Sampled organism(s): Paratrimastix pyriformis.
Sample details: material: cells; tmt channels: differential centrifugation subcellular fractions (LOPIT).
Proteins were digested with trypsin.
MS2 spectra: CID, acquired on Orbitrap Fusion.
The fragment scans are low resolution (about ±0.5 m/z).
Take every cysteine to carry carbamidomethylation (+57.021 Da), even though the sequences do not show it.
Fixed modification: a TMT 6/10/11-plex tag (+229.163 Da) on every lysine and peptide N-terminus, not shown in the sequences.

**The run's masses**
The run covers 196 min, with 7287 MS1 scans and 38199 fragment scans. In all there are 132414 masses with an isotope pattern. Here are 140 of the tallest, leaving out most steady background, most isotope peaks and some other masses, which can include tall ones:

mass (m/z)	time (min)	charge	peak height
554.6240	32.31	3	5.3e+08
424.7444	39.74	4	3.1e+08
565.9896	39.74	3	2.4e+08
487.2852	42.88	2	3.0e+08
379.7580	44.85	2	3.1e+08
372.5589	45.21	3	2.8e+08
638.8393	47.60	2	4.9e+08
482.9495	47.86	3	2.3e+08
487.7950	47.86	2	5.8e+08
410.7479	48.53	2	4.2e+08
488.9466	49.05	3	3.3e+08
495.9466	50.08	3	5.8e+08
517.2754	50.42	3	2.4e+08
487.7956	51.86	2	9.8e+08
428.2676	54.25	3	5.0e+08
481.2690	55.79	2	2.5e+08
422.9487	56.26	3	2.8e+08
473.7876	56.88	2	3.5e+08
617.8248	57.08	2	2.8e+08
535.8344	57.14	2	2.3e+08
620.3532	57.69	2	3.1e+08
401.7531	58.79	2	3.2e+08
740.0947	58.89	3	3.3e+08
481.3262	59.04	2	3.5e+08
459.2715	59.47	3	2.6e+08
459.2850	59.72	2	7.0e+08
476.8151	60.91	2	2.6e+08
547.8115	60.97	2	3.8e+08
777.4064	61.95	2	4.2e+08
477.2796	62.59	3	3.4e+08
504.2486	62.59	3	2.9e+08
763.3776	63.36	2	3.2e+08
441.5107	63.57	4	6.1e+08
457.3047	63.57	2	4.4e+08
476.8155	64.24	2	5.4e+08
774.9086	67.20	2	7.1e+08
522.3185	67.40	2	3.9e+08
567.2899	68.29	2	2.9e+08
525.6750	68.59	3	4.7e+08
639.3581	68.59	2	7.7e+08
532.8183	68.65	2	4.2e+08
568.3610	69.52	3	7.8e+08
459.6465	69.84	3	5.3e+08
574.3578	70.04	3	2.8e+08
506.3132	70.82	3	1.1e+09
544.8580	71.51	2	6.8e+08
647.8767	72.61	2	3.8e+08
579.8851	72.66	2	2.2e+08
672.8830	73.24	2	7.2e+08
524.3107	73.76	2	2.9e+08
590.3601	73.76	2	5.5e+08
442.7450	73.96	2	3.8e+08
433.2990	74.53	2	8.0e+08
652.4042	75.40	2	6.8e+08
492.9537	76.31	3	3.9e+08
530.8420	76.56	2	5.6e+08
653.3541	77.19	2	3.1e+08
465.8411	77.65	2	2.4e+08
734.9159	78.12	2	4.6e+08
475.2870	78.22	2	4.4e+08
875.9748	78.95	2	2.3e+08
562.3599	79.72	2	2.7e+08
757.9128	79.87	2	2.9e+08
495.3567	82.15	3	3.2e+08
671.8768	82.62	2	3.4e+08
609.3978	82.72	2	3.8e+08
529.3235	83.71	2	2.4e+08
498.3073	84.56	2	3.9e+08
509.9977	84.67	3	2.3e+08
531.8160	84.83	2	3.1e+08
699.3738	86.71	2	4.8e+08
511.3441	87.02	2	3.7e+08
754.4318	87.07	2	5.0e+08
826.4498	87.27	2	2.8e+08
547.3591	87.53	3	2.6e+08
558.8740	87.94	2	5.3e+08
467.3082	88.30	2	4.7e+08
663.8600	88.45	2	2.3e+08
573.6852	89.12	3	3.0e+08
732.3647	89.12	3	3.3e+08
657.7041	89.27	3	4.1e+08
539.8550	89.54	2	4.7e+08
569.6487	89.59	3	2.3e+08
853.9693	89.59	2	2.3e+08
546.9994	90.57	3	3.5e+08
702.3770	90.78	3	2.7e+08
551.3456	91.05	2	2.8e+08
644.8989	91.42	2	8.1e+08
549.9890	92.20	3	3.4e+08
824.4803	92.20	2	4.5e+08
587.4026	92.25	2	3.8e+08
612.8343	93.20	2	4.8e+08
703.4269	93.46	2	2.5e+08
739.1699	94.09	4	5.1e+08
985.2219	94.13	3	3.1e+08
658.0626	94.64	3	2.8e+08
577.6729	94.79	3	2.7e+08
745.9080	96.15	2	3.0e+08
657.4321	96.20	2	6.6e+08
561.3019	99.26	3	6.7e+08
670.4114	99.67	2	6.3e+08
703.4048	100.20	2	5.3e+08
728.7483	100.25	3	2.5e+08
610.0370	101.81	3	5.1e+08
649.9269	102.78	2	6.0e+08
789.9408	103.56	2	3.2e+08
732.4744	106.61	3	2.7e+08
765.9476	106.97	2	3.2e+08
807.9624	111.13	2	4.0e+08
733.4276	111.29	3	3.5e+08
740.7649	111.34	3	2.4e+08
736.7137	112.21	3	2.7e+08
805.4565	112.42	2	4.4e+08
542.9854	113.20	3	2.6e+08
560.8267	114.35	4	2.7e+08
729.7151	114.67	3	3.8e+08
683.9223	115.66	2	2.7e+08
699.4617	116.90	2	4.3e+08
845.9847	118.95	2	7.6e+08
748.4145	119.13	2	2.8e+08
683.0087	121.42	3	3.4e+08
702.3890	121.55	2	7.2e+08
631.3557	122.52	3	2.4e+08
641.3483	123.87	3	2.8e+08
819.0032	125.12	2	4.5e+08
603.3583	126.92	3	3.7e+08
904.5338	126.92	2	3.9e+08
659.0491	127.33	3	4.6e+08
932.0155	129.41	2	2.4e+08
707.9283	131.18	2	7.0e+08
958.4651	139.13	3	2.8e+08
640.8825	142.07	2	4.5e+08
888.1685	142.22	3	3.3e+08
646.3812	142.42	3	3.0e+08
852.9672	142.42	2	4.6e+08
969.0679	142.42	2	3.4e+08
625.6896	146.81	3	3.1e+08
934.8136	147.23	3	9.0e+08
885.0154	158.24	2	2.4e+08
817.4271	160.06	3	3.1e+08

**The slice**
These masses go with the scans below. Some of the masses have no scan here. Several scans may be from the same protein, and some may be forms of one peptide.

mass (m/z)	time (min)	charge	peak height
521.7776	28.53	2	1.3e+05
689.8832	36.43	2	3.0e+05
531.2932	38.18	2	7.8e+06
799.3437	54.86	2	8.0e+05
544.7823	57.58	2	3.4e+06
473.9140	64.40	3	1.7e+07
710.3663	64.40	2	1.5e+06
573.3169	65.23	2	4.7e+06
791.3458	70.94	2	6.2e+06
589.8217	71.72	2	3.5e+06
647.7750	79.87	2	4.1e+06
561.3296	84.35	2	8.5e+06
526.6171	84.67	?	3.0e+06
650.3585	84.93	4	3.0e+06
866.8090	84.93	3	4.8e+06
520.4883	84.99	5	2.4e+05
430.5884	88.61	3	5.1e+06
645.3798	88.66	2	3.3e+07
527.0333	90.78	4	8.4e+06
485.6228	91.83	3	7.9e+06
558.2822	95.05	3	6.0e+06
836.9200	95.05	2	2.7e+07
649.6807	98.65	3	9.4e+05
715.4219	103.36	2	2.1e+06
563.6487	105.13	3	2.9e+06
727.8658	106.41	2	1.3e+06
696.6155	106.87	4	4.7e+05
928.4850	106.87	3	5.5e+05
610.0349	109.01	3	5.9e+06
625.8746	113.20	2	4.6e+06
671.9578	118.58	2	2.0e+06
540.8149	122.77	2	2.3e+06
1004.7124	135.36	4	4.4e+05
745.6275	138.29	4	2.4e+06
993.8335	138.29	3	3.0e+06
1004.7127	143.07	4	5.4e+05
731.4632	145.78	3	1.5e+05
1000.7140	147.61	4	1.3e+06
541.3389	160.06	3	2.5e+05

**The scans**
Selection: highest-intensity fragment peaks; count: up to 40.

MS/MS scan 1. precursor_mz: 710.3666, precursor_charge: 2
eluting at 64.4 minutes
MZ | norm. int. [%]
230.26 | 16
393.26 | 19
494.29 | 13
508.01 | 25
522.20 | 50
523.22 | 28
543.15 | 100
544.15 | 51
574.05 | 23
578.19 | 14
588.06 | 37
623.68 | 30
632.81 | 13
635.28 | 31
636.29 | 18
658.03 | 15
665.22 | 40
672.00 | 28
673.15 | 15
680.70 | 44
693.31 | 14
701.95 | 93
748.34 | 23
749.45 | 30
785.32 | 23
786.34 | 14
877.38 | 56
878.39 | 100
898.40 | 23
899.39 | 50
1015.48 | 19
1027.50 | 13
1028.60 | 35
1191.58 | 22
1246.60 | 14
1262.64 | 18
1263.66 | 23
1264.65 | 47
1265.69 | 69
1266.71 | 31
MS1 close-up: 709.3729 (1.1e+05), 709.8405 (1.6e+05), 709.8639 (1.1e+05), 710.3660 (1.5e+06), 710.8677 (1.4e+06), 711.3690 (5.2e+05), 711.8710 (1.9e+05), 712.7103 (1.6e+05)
Possible sequences: {"YELLEHCAR": "99%"}
Protein: glutamine--tRNA ligase (PAPYR_2615, A0ABQ8URK0)
What each peak is:
y4	543.15
b5	877.38
b2	522.20
b3	635.28
y6	785.32
b4	748.34
y7	898.40
b1 or y6^2+	393.26
y6 M+1	786.34
y8	1027.50
a2	494.29

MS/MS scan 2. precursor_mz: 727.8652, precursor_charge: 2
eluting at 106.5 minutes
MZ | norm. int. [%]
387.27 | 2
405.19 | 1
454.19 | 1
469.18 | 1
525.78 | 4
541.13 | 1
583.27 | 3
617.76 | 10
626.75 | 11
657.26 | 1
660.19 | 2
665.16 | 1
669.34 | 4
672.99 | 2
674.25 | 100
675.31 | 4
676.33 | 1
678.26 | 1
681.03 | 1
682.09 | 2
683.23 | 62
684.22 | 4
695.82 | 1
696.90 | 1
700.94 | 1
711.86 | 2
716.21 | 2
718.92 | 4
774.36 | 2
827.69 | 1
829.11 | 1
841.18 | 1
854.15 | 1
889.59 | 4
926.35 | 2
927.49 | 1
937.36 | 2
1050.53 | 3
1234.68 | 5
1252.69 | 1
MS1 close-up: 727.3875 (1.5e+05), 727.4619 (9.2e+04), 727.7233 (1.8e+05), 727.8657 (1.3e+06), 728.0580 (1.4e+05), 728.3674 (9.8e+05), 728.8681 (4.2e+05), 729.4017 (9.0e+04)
Possible sequences: {"GETQEYIDSIA": "90%"}
Protein: glutamine--tRNA ligase (PAPYR_2615, A0ABQ8URK0)
What each peak is:
b9-H2O	1234.68
precursor-H2O^2+	718.92
b7	1050.53
b6	937.36

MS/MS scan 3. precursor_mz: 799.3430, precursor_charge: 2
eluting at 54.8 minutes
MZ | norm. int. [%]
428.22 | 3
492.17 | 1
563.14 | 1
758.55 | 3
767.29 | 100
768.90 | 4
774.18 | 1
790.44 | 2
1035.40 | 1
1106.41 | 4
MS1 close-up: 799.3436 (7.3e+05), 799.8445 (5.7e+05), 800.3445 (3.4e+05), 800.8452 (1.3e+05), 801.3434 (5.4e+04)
Possible sequences: {"M[Oxidation]DMNSPNPCMR": "90%"}
Protein: glutamine--tRNA ligase (PAPYR_2615, A0ABQ8URK0)
What each peak is:
y9	1106.41
y4	563.14
b2	492.17
b7	1035.40

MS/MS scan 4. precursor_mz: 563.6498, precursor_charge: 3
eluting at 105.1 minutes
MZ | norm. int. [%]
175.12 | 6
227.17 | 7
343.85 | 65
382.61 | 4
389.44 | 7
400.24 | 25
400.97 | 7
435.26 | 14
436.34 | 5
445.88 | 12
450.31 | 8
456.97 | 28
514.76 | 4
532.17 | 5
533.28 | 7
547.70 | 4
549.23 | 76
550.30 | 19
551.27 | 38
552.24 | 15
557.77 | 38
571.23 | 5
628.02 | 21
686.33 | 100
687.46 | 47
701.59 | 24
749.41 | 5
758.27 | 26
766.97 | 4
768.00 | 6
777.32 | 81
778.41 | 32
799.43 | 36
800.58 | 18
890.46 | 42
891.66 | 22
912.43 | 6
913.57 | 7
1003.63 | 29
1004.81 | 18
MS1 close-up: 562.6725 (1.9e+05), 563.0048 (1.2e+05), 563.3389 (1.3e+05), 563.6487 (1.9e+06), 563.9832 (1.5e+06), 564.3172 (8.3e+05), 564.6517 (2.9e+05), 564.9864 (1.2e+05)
Possible sequences: {"GYTPEILHNFIR": "99%"}
Protein: glutamine--tRNA ligase (PAPYR_2615, A0ABQ8URK0)
What each peak is:
y5	686.33
b5	777.32
y4	549.23
y5^2+	343.85
y5 M+1	687.46
b6	890.46
precursor-H2O^3+	557.77
b3	551.27
y6	799.43
b5 M+1	778.41
b7	1003.63
y7^2+	456.97
b11^2+	758.27
y6^2+	400.24
b10^2+	701.59
b6 M+1	891.66
b9^2+	628.02
y4 M+1	550.30
y6 M+1	800.58
b7 M+1	1004.81
b3 M+1	552.24
y3	435.26
b6^2+	445.88
b2	450.31
b3-H2O	533.28
y7	912.43
y1	175.12
y3 M+1	436.34
y4-NH3	532.17

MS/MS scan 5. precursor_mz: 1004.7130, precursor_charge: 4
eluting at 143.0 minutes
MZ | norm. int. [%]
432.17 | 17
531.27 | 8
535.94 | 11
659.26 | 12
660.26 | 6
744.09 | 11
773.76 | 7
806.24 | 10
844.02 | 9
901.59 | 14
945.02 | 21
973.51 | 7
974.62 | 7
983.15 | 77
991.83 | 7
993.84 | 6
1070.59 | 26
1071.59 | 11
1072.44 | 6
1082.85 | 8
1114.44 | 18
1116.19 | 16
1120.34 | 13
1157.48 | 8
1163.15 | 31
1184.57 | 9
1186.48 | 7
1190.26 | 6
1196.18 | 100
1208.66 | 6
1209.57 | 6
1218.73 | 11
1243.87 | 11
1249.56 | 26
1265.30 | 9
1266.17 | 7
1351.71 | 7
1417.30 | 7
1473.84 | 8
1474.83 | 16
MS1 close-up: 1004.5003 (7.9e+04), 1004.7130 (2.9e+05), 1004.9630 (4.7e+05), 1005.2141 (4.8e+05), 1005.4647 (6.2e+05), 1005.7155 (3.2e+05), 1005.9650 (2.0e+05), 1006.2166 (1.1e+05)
Possible sequences: {"LYDHLFM[Oxidation]HEDPNEVEDWLGDMNPNSLQVCPR": "85%"}
Protein: glutamine--tRNA ligase (PAPYR_2615, A0ABQ8URK0)
What each peak is:
b22^3+	983.15
y9	1070.59
b21^3+	945.02
y3	432.17
y5	659.26
b16^3+ or y13^2+	744.09
y9^2+	535.94
y9 M+1	1071.59
b17^3+	806.24
y10	1184.57
b18^2+	1265.30
b18^3+	844.02
b22^2+	1473.84
y4	531.27
b10^2+	773.76
y8	973.51
b17^2+	1208.66
y5 M+1	660.26

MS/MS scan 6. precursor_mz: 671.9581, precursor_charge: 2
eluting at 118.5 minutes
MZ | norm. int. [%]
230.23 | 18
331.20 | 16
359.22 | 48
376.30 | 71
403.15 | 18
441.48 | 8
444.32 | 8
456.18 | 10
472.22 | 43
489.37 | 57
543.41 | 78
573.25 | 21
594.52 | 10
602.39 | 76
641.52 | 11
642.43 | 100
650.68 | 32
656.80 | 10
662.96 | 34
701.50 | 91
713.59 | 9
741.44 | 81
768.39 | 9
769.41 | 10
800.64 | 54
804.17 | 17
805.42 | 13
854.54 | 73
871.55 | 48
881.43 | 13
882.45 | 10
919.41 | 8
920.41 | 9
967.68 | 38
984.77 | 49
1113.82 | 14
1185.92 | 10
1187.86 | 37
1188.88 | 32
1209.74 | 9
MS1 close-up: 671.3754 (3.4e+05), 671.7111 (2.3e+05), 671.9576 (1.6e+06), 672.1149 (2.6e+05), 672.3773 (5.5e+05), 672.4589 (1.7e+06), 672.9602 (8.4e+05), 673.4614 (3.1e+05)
Possible sequences: {"ELAVVLIK": "99%"}
Protein: glutamine--tRNA ligase (PAPYR_2615, A0ABQ8URK0)
What each peak is:
b4	642.43
y4	701.50
b5	741.44
b3	543.41
y3	602.39
b6	854.54
y1	376.30
y2	489.37
y5	800.64
y7	984.77
y6	871.55
b1	359.22
b2	472.22
b7	967.68
precursor-H2O^2+	662.96
a1	331.20
a2	444.32

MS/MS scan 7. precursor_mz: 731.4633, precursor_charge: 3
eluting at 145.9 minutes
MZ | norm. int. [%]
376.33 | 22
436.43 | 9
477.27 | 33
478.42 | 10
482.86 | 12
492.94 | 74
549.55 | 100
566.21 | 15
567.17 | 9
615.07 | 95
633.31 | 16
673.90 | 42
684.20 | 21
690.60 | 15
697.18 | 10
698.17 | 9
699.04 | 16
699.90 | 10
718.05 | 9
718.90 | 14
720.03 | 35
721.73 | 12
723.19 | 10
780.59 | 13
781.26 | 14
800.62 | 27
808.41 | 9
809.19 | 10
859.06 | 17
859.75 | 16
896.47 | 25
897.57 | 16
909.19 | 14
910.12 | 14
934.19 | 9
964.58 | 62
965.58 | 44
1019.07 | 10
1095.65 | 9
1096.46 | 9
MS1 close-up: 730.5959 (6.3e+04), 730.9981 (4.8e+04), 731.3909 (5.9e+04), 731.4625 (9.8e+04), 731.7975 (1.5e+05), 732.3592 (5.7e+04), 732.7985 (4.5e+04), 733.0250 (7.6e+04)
Possible sequences: {"KVNALLMPAVAALLGPR": "90%"}
Protein: glutamine--tRNA ligase (PAPYR_2615, A0ABQ8URK0)
What each peak is:
b6^2+	549.55
b7^2+	615.07
b5^2+	492.94
y10	964.58
y10 M+1	965.58
b3	800.62
b9^2+	699.04
y10^2+	482.86
y14^2+	697.18
b4^2+	436.43
y11	1095.65

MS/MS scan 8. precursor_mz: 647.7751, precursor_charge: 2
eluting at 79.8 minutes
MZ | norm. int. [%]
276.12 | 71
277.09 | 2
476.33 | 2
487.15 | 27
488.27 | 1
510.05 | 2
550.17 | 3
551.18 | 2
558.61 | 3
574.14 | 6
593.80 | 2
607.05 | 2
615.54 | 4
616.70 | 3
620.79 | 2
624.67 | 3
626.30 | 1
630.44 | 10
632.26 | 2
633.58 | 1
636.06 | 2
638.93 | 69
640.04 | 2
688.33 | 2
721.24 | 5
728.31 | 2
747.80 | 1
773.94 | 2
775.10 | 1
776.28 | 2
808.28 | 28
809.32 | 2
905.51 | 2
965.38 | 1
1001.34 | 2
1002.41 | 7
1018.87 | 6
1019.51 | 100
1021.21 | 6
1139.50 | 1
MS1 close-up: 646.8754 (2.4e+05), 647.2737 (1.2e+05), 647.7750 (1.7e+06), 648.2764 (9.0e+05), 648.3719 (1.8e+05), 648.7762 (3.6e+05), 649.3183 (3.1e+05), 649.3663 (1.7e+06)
Possible sequences: {"MDMNSPNPC": "99%"}
Protein: glutamine--tRNA ligase (PAPYR_2615, A0ABQ8URK0)
What each peak is:
b7	1019.51
y2	276.12
precursor-H2O^2+	638.93
b5	808.28
y4	487.15
b7-NH3	1002.41
y5	574.14
b4	721.24
b7-H2O	1001.34
b5 M+1	809.32
y4 M+1	488.27

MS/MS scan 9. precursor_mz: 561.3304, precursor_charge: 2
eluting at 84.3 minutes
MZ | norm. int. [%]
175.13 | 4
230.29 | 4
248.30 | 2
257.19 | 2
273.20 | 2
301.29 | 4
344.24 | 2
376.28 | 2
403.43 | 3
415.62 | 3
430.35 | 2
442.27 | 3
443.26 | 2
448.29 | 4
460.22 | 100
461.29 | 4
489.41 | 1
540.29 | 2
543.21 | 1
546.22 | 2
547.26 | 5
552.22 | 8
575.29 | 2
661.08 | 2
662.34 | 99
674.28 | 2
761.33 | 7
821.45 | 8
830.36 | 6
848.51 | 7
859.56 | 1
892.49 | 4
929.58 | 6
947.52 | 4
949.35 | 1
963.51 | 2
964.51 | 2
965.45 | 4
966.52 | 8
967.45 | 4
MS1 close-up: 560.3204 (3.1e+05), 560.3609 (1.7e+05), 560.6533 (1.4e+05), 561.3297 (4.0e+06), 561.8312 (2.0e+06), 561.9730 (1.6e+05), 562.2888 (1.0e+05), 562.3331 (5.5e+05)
Possible sequences: {"AFVDVSVR": "99%"}
Protein: glutamine--tRNA ligase (PAPYR_2615, A0ABQ8URK0)
What each peak is:
y4	460.22
b4	662.34
y7	821.45
precursor-H2O^2+	552.22
b6	848.51
b5	761.33
b7-H2O	929.58
b6-H2O	830.36
b3	547.26
y4 M+1	461.29
y1	175.13
b1	301.29
b2	448.29
b7	947.52
y4-H2O	442.27
a1	273.20

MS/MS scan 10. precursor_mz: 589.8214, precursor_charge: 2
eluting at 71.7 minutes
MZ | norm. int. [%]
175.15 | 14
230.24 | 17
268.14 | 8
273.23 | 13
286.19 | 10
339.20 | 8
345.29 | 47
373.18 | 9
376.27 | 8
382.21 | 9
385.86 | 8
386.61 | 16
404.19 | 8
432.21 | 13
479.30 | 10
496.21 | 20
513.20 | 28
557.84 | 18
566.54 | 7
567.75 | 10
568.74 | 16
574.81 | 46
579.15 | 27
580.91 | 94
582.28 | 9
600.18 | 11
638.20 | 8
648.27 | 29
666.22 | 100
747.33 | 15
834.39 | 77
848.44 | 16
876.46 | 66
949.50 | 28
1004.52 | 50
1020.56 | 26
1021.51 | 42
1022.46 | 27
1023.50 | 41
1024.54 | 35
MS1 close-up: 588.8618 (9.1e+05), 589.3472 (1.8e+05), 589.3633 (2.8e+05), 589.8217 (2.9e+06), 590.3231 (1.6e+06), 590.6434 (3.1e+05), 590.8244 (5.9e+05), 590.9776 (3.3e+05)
Possible sequences: {"DSFSPLQR": "99%"}
Protein: Exonuclease 1 (PAPYR_737, A0ABQ8UWA4)
What each peak is:
b4	666.22
precursor-H2O^2+	580.91
y7	834.39
b6	876.46
b7	1004.52
b1	345.29
b4-H2O	648.27
y4	513.20
b3	579.15
y4-NH3	496.21
a6	848.44
y6	747.33
y1	175.15
b2	432.21
y5	600.18
y2-NH3	286.19
y5-H2O	582.28
a2	404.19
a4	638.20

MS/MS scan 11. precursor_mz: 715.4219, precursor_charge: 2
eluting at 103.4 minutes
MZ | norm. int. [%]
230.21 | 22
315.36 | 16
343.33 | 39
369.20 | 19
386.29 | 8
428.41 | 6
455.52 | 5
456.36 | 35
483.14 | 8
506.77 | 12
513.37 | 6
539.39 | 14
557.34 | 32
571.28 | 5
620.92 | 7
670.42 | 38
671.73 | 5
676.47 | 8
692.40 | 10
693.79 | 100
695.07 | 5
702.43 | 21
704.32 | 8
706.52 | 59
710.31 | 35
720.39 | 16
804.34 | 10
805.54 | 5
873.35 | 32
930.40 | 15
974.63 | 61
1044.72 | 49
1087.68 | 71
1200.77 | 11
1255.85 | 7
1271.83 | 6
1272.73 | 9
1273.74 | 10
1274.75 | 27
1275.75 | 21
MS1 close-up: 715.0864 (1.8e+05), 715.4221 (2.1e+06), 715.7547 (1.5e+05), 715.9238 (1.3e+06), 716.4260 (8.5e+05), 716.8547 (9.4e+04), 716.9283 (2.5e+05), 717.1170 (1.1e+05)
Possible sequences: {"LLTYPLNPNR": "99%"}
Protein: RNA polymerase II-associated factor 1 (PAPYR_7468, A0ABQ8UD46)
What each peak is:
y9	1087.68
y8	974.63
precursor-H2O^2+	706.52
b7	1044.72
b1	343.33
y6	710.31
b2	456.36
b3	557.34
y7	873.35
b4-H2O	702.43
y3-NH3	369.20
a1	315.36
b4	720.39
b6	930.40
b3-H2O	539.39
a4	692.40
y3	386.29
y4-NH3	483.14
b9	1255.85
a2	428.41

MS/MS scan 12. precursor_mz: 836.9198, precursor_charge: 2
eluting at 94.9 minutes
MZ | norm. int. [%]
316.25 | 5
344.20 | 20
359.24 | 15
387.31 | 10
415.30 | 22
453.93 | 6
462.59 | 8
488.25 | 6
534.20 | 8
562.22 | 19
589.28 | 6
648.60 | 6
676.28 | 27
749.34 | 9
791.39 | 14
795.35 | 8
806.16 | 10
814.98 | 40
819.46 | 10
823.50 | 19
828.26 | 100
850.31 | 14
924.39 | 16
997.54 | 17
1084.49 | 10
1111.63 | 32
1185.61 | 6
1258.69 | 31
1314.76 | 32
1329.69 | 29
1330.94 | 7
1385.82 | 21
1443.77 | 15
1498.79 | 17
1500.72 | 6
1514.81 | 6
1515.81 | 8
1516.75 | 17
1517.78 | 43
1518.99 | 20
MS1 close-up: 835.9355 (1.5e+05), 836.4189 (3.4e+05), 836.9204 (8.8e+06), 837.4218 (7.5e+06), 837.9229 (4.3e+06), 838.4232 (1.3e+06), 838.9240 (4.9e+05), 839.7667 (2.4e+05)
Possible sequences: {"NAFNFTCTEAIR": "99%"}
Protein: glutamine--tRNA ligase (PAPYR_2615, A0ABQ8URK0)
What each peak is:
precursor-H2O^2+	828.26
y9	1111.63
b9	1314.76
y10	1258.69
y11	1329.69
b4	676.28
b2	415.30
b10	1385.82
b1	344.20
b3	562.22
b5	823.50
y8	997.54
b11	1498.79
b6	924.39
y3	359.24
y7	850.31
b7	1084.49
a2	387.31
y6	749.34
a3	534.20
a5	795.35
y5	589.28
y4	488.25
b8	1185.61
a4	648.60
a1	316.25

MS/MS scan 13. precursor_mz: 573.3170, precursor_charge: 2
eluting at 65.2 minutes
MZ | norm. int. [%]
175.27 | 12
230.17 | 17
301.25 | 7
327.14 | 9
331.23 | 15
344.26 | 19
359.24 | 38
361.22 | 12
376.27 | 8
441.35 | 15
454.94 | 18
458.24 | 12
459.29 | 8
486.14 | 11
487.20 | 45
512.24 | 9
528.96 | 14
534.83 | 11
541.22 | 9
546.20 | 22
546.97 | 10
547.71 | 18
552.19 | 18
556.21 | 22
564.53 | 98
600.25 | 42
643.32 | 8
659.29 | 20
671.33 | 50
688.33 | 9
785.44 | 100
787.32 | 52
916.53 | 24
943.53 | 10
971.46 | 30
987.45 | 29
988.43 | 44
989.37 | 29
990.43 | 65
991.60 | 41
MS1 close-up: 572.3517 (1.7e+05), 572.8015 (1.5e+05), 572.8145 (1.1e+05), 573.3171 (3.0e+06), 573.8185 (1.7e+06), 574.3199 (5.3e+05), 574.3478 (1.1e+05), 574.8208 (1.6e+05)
Possible sequences: {"EQIANWR": "99%"}
Protein: Exonuclease 1 (PAPYR_737, A0ABQ8UWA4)
What each peak is:
b5	785.44
precursor-H2O^2+	564.53
y6	787.32
b4	671.33
b2	487.20
b3	600.25
b1	359.24
b6	971.46
y4	546.20
y5	659.29
a1	331.23
y2	361.22
y3-NH3	458.24
a4	643.32

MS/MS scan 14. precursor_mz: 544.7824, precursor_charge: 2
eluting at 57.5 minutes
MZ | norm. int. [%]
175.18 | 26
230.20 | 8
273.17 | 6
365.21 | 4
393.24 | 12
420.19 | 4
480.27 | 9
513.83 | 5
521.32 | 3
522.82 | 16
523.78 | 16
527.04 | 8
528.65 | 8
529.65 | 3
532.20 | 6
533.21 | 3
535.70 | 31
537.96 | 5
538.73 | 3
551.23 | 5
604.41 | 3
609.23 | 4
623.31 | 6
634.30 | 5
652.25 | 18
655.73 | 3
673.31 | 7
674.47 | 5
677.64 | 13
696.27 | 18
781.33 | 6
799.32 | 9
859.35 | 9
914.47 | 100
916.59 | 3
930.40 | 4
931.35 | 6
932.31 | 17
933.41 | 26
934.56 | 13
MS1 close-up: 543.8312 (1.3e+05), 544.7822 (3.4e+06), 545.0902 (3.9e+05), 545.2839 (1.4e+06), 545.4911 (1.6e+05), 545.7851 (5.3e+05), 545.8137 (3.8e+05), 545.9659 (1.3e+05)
Possible sequences: {"YSATFDR": "99%"}
Protein: glutamine--tRNA ligase (PAPYR_2615, A0ABQ8URK0)
What each peak is:
b6	914.47
precursor-H2O^2+	535.70
y1	175.18
b4	652.25
y6	696.27
b1	393.24
b5	799.32
b2	480.27
b5-H2O	781.33
y2-NH3	273.17
b3	551.23
b4-H2O	634.30
a1	365.21
y5	609.23
y3-NH3	420.19

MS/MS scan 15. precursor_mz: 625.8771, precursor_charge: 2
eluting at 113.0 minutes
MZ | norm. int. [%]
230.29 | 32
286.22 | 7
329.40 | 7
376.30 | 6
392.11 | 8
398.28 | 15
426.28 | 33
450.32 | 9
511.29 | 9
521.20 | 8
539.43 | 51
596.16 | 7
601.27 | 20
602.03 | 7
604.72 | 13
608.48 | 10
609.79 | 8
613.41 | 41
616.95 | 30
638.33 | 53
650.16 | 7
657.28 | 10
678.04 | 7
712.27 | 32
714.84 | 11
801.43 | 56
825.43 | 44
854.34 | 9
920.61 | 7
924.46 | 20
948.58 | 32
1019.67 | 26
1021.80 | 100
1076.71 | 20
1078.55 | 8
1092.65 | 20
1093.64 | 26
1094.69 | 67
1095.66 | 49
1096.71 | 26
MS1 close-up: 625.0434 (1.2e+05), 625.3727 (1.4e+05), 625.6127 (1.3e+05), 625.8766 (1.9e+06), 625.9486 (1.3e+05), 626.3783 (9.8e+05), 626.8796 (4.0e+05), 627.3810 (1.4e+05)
Possible sequences: {"PVLVYFAGR": "99%"}
Protein: Glutathione S-transferase (PAPYR_4971, A0ABQ8UN82)
What each peak is:
b5	801.43
b4	638.33
b3	539.43
y7	825.43
y5	613.41
b2	426.28
y6	712.27
b6	948.58
precursor-H2O^2+	616.95
b7	1019.67
y8	924.46
b8	1076.71
a2	398.28
a3	511.29
y4	450.32
b3-H2O	521.20
y3-NH3	286.22
a6	920.61
y5-NH3	596.16

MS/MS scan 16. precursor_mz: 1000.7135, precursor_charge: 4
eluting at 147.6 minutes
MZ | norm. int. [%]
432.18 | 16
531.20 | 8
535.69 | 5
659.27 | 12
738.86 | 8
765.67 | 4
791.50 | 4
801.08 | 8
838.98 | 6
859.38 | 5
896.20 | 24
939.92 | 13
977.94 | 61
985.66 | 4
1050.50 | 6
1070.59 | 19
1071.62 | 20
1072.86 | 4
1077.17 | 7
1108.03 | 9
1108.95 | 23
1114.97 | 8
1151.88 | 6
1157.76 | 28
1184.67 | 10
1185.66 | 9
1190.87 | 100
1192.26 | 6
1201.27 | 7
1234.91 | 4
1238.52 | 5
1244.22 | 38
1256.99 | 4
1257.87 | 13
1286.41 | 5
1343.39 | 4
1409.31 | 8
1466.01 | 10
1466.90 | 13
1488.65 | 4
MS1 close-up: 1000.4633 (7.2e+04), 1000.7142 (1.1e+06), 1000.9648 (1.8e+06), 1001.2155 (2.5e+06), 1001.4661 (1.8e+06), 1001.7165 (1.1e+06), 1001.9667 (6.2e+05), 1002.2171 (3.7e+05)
Against scan 5, this peptide measures about 16.00 Da lighter. Shared peaks include that scan's y3, y4, y5, y9, y9^2+ and y10. Moved by the same mass, divided by the ion's charge: that scan's b18^2+ to 1256.99, b22^2+ to 1466.01, b22^3+ to 977.94.
Possible sequences: {"LYDHLFMHEDPNEVEDWLGDMNPNSLQVCPR": "90%"}
Protein: glutamine--tRNA ligase (PAPYR_2615, A0ABQ8URK0)
What each peak is:
b22^3+	977.94
y9	1070.59
y3	432.18
y5	659.27
y10	1184.67
b22^2+	1466.01
y10 M+1	1185.66
b16^3+	738.86
y4	531.20
y9^2+	535.69
y7	859.38
b20^2+	1343.39
b14^2+	985.66
b18^2+	1256.99

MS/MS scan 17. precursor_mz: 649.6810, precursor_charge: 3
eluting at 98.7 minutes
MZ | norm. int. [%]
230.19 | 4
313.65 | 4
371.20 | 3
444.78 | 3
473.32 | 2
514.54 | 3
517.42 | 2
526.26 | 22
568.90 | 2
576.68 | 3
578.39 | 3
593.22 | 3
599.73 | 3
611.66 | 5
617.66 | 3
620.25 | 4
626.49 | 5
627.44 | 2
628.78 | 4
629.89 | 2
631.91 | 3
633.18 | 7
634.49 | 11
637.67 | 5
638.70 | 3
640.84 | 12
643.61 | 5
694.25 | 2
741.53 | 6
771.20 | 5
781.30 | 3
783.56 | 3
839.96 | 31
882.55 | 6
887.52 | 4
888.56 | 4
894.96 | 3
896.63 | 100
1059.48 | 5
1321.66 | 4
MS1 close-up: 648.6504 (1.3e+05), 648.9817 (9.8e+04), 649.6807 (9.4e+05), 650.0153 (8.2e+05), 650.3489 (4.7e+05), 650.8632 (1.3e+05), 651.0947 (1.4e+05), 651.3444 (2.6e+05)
Possible sequences: {"VTYTSDYFDKLH": "99%"}
Protein: glutamine--tRNA ligase (PAPYR_2615, A0ABQ8URK0)
What each peak is:
b11^2+	896.63
b10^2+	839.96
y6^2+	526.26
y4	741.53
b7	1059.48
y3	626.49
y5	888.56
b9	1321.66
b11-H2O^2+	887.52
y5^2+	444.78
y6-H2O^2+	517.42

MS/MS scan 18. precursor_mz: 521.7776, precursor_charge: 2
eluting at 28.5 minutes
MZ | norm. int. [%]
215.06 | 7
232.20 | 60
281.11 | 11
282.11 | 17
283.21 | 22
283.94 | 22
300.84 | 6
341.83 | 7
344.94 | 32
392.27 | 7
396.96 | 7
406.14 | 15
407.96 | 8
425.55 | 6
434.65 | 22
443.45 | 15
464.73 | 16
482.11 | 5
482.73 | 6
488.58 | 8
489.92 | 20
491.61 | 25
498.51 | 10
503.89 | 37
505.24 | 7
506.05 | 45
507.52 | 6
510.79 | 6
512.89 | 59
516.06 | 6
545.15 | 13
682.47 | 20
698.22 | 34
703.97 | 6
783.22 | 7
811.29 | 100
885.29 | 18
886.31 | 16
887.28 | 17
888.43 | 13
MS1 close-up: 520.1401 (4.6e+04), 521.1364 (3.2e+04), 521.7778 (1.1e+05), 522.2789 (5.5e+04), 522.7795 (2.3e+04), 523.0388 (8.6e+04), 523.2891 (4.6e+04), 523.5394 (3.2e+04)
Possible sequences: {"DLSHEGR": "30%"}
Protein: Exonuclease 1 (PAPYR_737, A0ABQ8UWA4), if the peptide is right
What each peak is:
b5	811.29
y2	232.20
precursor-H2O^2+	512.89
y6	698.22
b1	344.94
b6^2+	434.65
b4	682.47
b5^2+	406.14
b3	545.15
y2-NH3	215.06
a5	783.22

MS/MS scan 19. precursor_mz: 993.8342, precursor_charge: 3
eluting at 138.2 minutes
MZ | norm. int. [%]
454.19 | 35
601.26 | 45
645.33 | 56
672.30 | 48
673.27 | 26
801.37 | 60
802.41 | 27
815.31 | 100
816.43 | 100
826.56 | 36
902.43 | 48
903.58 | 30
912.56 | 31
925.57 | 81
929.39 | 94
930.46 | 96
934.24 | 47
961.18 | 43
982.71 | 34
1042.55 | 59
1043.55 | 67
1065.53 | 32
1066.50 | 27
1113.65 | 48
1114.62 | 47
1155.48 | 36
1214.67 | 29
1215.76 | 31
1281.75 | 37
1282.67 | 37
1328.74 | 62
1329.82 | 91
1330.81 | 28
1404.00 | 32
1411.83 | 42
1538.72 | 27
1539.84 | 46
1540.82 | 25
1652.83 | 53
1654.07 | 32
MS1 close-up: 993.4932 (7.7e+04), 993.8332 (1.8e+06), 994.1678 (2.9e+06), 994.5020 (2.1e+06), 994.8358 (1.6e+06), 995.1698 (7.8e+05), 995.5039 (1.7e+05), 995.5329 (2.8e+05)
Possible sequences: {"VCGVGISYTDEQINTAIQEAFAAHR": "99%"}
Protein: glutamine--tRNA ligase (PAPYR_2615, A0ABQ8URK0)
What each peak is:
b6	815.31
y8	929.39
y12	1328.74
y7	801.37
y9	1042.55
b4	645.33
y6	672.30
y10	1113.65
b7	902.43
b15^2+	934.24
y5	601.26
b10 M+1	1282.67
b10	1281.75
b13^2+	826.56
y4	454.19
b8	1065.53
b7 M+1	903.58
y11	1214.67
b8 M+1	1066.50
b12	1538.72
y7 M+1	802.41
y6 M+1	673.27

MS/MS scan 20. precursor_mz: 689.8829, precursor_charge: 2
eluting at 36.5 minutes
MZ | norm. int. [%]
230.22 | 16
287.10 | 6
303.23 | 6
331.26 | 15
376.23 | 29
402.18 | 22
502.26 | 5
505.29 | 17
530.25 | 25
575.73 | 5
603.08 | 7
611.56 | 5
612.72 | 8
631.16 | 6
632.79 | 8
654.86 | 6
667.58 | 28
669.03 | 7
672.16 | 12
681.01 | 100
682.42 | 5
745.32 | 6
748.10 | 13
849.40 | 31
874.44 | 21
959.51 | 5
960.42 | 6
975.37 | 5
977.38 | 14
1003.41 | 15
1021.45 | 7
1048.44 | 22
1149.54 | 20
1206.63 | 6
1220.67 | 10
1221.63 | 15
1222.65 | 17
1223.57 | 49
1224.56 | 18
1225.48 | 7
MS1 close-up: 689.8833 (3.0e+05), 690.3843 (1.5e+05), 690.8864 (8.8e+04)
Possible sequences: {"TAQTNEEK": "99%"}
Protein: glutamine--tRNA ligase (PAPYR_2615, A0ABQ8URK0)
What each peak is:
precursor-H2O^2+	681.01
y5	849.40
y1	376.23
b3	530.25
b2	402.18
y7	1048.44
b6	874.44
y2	505.29
b7	1003.41
b1	331.26
y6	977.38
a1	303.23
b5	745.32
b4	631.16
y6-NH3	960.42
y6-H2O	959.51
a7	975.37
a3	502.26

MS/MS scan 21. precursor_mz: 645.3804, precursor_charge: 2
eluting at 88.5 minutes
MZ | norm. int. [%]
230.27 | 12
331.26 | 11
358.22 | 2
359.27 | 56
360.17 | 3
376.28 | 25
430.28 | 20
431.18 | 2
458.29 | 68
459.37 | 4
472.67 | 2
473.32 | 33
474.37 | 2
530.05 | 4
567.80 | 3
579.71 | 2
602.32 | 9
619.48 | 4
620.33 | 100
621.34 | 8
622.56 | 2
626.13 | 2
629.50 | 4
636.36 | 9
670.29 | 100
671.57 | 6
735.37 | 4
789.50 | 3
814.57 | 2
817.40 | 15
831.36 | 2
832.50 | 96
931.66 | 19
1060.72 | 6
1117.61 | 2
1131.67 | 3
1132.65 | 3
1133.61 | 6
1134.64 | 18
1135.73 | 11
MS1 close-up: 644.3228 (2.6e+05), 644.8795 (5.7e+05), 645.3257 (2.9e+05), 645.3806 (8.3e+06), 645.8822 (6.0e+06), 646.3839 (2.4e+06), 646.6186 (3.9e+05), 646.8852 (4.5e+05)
Possible sequences: {"EVPDFPK": "99%"}
Protein: glutamine--tRNA ligase (PAPYR_2615, A0ABQ8URK0)
What each peak is:
b4	670.29
y3	620.33
y5	832.50
b2	458.29
b1	359.27
y2	473.32
y1	376.28
a2	430.28
y6	931.66
b5	817.40
a1	331.26
precursor-H2O^2+	636.36
y3-H2O	602.32
y3 M+1	621.34
b2 M+1	459.37
y4	735.37
b1 M+1	360.17
a5	789.50
y1-H2O	358.22
y2 M+1	474.37

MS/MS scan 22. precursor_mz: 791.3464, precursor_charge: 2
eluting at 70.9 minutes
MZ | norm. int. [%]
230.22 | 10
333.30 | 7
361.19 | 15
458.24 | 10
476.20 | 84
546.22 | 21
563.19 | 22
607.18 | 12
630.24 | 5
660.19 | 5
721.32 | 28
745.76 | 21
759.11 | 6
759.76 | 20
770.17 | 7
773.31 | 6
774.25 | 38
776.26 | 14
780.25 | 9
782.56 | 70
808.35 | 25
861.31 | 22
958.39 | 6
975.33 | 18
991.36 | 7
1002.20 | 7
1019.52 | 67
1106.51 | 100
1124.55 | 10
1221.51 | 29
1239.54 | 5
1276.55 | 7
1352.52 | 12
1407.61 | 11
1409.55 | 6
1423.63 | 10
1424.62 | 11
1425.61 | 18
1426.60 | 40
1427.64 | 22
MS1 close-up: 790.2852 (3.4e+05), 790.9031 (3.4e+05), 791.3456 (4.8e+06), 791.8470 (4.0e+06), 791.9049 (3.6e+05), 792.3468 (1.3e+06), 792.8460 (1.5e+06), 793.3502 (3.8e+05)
Relative to scan 3, the neutral mass is about 15.99 Da lighter. Recurring here: scan 3's y4 and y9. Shifted by that mass: that scan's b2 to 476.20, b7 to 1019.52.
Possible sequences: {"MDMNSPNPCMR": "99%"}
Protein: glutamine--tRNA ligase (PAPYR_2615, A0ABQ8URK0)
What each peak is:
y9	1106.51
b2	476.20
precursor-H2O^2+	782.56
b7	1019.52
y6	774.25
y10	1221.51
b4	721.32
b5	808.35
y4	563.19
y7	861.31
y4-NH3	546.22
y8	975.33
b1	361.19
b3	607.18
b10	1407.61
b2-H2O	458.24
a1	333.30
b9	1276.55
a7	991.36
y8-NH3	958.39
y5-NH3	660.19

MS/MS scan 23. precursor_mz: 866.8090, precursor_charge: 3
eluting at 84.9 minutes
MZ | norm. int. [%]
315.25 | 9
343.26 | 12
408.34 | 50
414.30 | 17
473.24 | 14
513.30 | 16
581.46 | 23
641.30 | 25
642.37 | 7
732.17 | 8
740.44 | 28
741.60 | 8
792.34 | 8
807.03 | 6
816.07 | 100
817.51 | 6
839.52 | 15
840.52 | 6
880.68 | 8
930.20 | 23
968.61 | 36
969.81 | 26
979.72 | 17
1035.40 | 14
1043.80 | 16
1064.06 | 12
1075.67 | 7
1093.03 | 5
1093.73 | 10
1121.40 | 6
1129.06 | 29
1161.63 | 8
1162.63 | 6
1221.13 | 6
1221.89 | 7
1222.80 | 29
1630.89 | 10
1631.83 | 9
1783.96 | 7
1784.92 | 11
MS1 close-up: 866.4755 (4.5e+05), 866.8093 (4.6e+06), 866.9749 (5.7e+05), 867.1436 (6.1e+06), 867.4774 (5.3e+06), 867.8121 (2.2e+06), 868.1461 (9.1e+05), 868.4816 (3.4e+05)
Possible sequences: {"IAVQVVEPATAEGSSDGERPK": "99%"}
Protein: Uroporphyrinogen-III synthase (PAPYR_9545, A0ABQ8UAR6)
What each peak is:
y14^2+	816.07
y5^2+	408.34
b7	968.61
y20^2+	1129.06
b5	740.44
b7 M+1	969.81
b4	641.30
y9^2+ or y15-H2O^3+	581.46
y16^2+	930.20
b2	414.30
y17^2+	979.72
y18^2+	1043.80
b3	513.30
b6	839.52
y2	473.24
b1	343.26
y14	1630.89
y14 M+1	1631.83
a1 or y3^2+	315.25
y9	1161.63
b5 M+1	741.60
y12^2+	732.17
y15^2+	880.68
b4 M+1	642.37
b16	1783.96
b6 M+1	840.52
y9 M+1	1162.63
y14-H2O^2+	807.03
y19^2+	1093.03

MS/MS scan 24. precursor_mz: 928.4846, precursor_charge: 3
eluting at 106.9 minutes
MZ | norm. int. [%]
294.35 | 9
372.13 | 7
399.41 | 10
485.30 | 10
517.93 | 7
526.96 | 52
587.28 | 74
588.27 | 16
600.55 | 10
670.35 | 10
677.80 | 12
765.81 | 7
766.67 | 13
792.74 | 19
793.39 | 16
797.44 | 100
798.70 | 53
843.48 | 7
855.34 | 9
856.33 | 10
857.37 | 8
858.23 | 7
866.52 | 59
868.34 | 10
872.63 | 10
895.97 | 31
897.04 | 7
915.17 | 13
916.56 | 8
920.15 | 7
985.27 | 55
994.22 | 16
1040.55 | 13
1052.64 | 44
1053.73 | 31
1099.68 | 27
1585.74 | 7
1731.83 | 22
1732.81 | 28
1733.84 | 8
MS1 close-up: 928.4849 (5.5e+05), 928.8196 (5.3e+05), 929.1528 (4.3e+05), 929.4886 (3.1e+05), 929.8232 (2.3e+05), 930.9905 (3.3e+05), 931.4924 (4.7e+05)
Possible sequences: {"AALGQGQGQDQADDFPSAPLPGGK": "90%"}
Protein: RNA polymerase II-associated factor 1 (PAPYR_7468, A0ABQ8UD46)
What each peak is:
y6	797.44
y4	587.28
b15^2+	866.52
b18-H2O^2+	985.27
y9^2+	526.96
y9	1052.64
y9 M+1	1053.73
b15 M+1	1732.81
b15	1731.83
b14^2+	792.74
b18^2+	994.22
y4 M+1	588.27
b9	1040.55
b16^2+	915.17
b12^2+	677.80
b5	670.35
b3	485.30
y6^2+	399.41
y10^2+	600.55
y15^2+	872.63
y7	868.34
y4^2+	294.35
b7	855.34
y9-H2O^2+	517.93
b2	372.13

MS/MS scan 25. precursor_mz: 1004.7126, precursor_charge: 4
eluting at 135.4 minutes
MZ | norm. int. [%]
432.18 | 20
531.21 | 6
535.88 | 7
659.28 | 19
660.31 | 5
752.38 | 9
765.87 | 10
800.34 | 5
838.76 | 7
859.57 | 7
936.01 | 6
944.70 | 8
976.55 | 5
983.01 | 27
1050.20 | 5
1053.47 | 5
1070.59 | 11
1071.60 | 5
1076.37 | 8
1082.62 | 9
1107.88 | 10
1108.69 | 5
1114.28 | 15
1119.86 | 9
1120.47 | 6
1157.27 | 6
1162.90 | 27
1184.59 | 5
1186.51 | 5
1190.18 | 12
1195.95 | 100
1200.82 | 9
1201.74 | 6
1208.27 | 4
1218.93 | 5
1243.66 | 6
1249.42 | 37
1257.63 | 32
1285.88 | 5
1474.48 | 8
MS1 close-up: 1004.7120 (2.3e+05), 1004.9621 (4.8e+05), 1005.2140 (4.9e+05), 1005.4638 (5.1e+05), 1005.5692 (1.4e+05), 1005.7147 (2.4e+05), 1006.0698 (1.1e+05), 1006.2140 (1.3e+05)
The same precursor as scan 5, but 8 min earlier. A modification may sit on another residue here, which would move the fragments between the two sites. Shared peaks include scan 5's b22^3+, y3, y4, y5, y9, y9^2+ and y10.
Possible sequences: {"LYDHLFMHEDPNEVEDWLGDM[Oxidation]NPNSLQVCPR": "90%"}
Protein: glutamine--tRNA ligase (PAPYR_2615, A0ABQ8URK0)
What each peak is:
b28^3+	1195.95
b22^3+	983.01
b27^3+	1162.90
y3	432.18
y5	659.28
y9	1070.59
b16^2+	1107.88
b10^2+	765.87
b26^3+	1119.86
b17^2+	1200.82
y13^2+	752.38
y7	859.57
y9^2+	535.88
y21^2+	1243.66
y4	531.21
b13^2+	936.01
b19^2+	1285.88
y10	1184.59
y9-NH3	1053.47
b15^2+	1050.20
y5 M+1	660.31
y9 M+1	1071.60

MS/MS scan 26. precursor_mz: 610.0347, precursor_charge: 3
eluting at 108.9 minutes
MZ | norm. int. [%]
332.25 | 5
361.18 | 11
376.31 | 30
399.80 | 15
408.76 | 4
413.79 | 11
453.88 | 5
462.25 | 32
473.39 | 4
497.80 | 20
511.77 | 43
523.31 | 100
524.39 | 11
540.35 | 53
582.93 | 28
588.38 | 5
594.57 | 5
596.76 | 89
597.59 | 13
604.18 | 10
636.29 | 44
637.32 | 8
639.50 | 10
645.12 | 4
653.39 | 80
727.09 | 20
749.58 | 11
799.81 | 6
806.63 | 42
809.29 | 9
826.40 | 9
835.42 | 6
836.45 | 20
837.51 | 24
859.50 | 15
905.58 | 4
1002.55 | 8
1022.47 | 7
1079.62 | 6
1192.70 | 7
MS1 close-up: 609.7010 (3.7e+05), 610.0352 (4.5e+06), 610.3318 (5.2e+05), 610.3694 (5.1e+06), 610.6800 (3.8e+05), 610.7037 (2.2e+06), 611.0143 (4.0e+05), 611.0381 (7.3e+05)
Possible sequences: {"RYNYPVGLLFK": "99%"}
Protein: glutamine--tRNA ligase (PAPYR_2615, A0ABQ8URK0)
What each peak is:
y2	523.31
b8^2+	596.76
b9^2+	653.39
b7^2+	540.35
y3	636.29
b6^2+	511.77
y5	806.63
b5^2+	462.25
y1	376.31
b10^2+	727.09
y2 M+1	524.39
y4	749.58
b4^2+	413.79
precursor-H2O^3+	604.18
b4	826.40
b4-NH3	809.29
y7	1002.55
y3 M+1	637.32
b6	1022.47
b8	1192.70
b7	1079.62
b3^2+	332.25
y6	905.58

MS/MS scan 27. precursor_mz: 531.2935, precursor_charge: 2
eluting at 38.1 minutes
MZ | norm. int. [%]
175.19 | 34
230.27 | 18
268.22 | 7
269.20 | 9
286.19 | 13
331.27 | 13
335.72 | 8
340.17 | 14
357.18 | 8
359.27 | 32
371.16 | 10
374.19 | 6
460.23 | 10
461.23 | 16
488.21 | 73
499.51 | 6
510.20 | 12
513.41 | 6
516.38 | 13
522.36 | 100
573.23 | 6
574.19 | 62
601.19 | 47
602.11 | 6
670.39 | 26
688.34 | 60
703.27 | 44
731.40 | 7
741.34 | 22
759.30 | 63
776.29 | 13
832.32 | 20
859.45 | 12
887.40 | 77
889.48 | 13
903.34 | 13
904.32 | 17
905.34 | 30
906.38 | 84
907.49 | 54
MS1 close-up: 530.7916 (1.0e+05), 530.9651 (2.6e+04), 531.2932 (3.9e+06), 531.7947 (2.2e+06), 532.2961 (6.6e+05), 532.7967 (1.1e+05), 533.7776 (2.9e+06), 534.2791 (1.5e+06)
Possible sequences: {"EEISAQR": "99%"}
Protein: glutamine--tRNA ligase (PAPYR_2615, A0ABQ8URK0)
What each peak is:
precursor-H2O^2+	522.36
b6	887.40
b2	488.21
b5	759.30
y5	574.19
b4	688.34
b3	601.19
y6	703.27
y1	175.19
b1	359.27
b4-H2O	670.39
b5-H2O	741.34
y4	461.23
a1	331.27
y2-NH3	286.19
a6	859.45
a2	460.23
y3-NH3	357.18
a5	731.40
y3	374.19
a3	573.23
b3 M+1	602.11

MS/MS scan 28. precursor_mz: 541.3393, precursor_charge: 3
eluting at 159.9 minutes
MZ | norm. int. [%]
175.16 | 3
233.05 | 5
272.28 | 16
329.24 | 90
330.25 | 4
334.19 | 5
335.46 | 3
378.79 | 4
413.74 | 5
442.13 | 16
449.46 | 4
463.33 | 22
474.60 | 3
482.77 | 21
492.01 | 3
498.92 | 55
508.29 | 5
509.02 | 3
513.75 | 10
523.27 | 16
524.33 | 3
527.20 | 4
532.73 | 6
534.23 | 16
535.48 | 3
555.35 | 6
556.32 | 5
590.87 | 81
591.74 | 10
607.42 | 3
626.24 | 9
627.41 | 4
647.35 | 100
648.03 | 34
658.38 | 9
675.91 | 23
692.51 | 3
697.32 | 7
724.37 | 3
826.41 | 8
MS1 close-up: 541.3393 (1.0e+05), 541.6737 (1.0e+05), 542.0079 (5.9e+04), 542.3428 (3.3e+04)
Possible sequences: {"ALLMPAVAALLGPR": "99%"}
Protein: glutamine--tRNA ligase (PAPYR_2615, A0ABQ8URK0)
What each peak is:
b11^2+	647.35
y3	329.24
b10^2+	590.87
b8^2+	498.92
b12^2+	675.91
b7^2+	463.33
y10^2+	482.77
y4	442.13
y2	272.28
b9^2+	534.23
y6	626.24
b4	658.38
b6	826.41
y7	697.32
y5	555.35
b3	527.20
y6 M+1	627.41
precursor-H2O^3+	535.48
y1	175.16
b13^2+	724.37

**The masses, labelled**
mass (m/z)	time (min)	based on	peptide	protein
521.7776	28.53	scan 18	DLSHEGR (only a guess)	Exonuclease 1 (A0ABQ8UWA4), if the peptide is right
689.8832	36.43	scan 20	TAQTNEEK	glutamine--tRNA ligase (A0ABQ8URK0)
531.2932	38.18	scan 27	EEISAQR	glutamine--tRNA ligase (A0ABQ8URK0)
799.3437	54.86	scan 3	M[Oxidation]DMNSPNPCMR	glutamine--tRNA ligase (A0ABQ8URK0)
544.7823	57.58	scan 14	YSATFDR	glutamine--tRNA ligase (A0ABQ8URK0)
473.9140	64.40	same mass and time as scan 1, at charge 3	YELLEHCAR	glutamine--tRNA ligase (A0ABQ8URK0)
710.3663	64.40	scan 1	YELLEHCAR	glutamine--tRNA ligase (A0ABQ8URK0)
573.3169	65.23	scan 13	EQIANWR	Exonuclease 1 (A0ABQ8UWA4)
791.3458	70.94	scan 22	MDMNSPNPCMR	glutamine--tRNA ligase (A0ABQ8URK0)
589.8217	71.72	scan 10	DSFSPLQR	Exonuclease 1 (A0ABQ8UWA4)
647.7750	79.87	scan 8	MDMNSPNPC	glutamine--tRNA ligase (A0ABQ8URK0)
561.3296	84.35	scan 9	AFVDVSVR	glutamine--tRNA ligase (A0ABQ8URK0)
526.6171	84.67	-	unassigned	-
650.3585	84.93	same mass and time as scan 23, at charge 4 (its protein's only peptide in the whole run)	IAVQVVEPATAEGSSDGERPK	Uroporphyrinogen-III synthase (A0ABQ8UAR6) (rests on one peptide)
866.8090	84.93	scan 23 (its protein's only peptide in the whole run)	IAVQVVEPATAEGSSDGERPK	Uroporphyrinogen-III synthase (A0ABQ8UAR6) (rests on one peptide)
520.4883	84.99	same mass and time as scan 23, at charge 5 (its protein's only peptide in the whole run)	IAVQVVEPATAEGSSDGERPK	Uroporphyrinogen-III synthase (A0ABQ8UAR6) (rests on one peptide)
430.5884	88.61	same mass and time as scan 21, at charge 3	EVPDFPK	glutamine--tRNA ligase (A0ABQ8URK0)
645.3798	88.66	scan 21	EVPDFPK	glutamine--tRNA ligase (A0ABQ8URK0)
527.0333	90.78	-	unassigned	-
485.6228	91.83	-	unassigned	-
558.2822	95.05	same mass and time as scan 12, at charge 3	NAFNFTCTEAIR	glutamine--tRNA ligase (A0ABQ8URK0)
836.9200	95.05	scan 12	NAFNFTCTEAIR	glutamine--tRNA ligase (A0ABQ8URK0)
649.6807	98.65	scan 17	VTYTSDYFDKLH	glutamine--tRNA ligase (A0ABQ8URK0)
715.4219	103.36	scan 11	LLTYPLNPNR	RNA polymerase II-associated factor 1 (A0ABQ8UD46)
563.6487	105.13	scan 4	GYTPEILHNFIR	glutamine--tRNA ligase (A0ABQ8URK0)
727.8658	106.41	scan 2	GETQEYIDSIA	glutamine--tRNA ligase (A0ABQ8URK0)
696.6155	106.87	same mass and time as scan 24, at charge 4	AALGQGQGQDQADDFPSAPLPGGK	RNA polymerase II-associated factor 1 (A0ABQ8UD46)
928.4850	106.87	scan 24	AALGQGQGQDQADDFPSAPLPGGK	RNA polymerase II-associated factor 1 (A0ABQ8UD46)
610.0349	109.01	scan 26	RYNYPVGLLFK	glutamine--tRNA ligase (A0ABQ8URK0)
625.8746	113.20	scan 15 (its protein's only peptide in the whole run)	PVLVYFAGR	Glutathione S-transferase (A0ABQ8UN82) (rests on one peptide)
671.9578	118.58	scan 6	ELAVVLIK	glutamine--tRNA ligase (A0ABQ8URK0)
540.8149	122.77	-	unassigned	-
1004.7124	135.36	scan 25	LYDHLFMHEDPNEVEDWLGDM[Oxidation]NPNSLQVCPR	glutamine--tRNA ligase (A0ABQ8URK0)
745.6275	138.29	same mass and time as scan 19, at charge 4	VCGVGISYTDEQINTAIQEAFAAHR	glutamine--tRNA ligase (A0ABQ8URK0)
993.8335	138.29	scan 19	VCGVGISYTDEQINTAIQEAFAAHR	glutamine--tRNA ligase (A0ABQ8URK0)
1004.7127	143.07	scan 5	LYDHLFM[Oxidation]HEDPNEVEDWLGDMNPNSLQVCPR	glutamine--tRNA ligase (A0ABQ8URK0)
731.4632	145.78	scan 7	KVNALLMPAVAALLGPR	glutamine--tRNA ligase (A0ABQ8URK0)
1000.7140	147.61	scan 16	LYDHLFMHEDPNEVEDWLGDMNPNSLQVCPR	glutamine--tRNA ligase (A0ABQ8URK0)
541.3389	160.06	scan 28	ALLMPAVAALLGPR	glutamine--tRNA ligase (A0ABQ8URK0)

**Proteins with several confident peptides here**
- Scans 1, 2, 3, 4, 5, 6, 7, 8, 9, 12, 14, 16, 17, 19, 20, 21, 22, 25, 26, 27 and 28: 18 peptides of glutamine--tRNA ligase (PAPYR_2615, A0ABQ8URK0). These scans cover residues 21-28, 72-78, 84-108, 115-125, 138-154, 286-296, 309-328, 340-346, 385-395, 508-519, 532-540, 573-579, 622-633 and 672-710 of its 764 residues.
- Scans 10 and 13: 2 peptides of Exonuclease 1 (PAPYR_737, A0ABQ8UWA4). These scans cover residues 875-882 and 899-905 of its 2106 residues. Scan 18 may belong here too.
- Scans 11 and 24: 2 peptides of RNA polymerase II-associated factor 1 (PAPYR_7468, A0ABQ8UD46). These scans cover residues 16-25 and 400-423 of its 430 residues.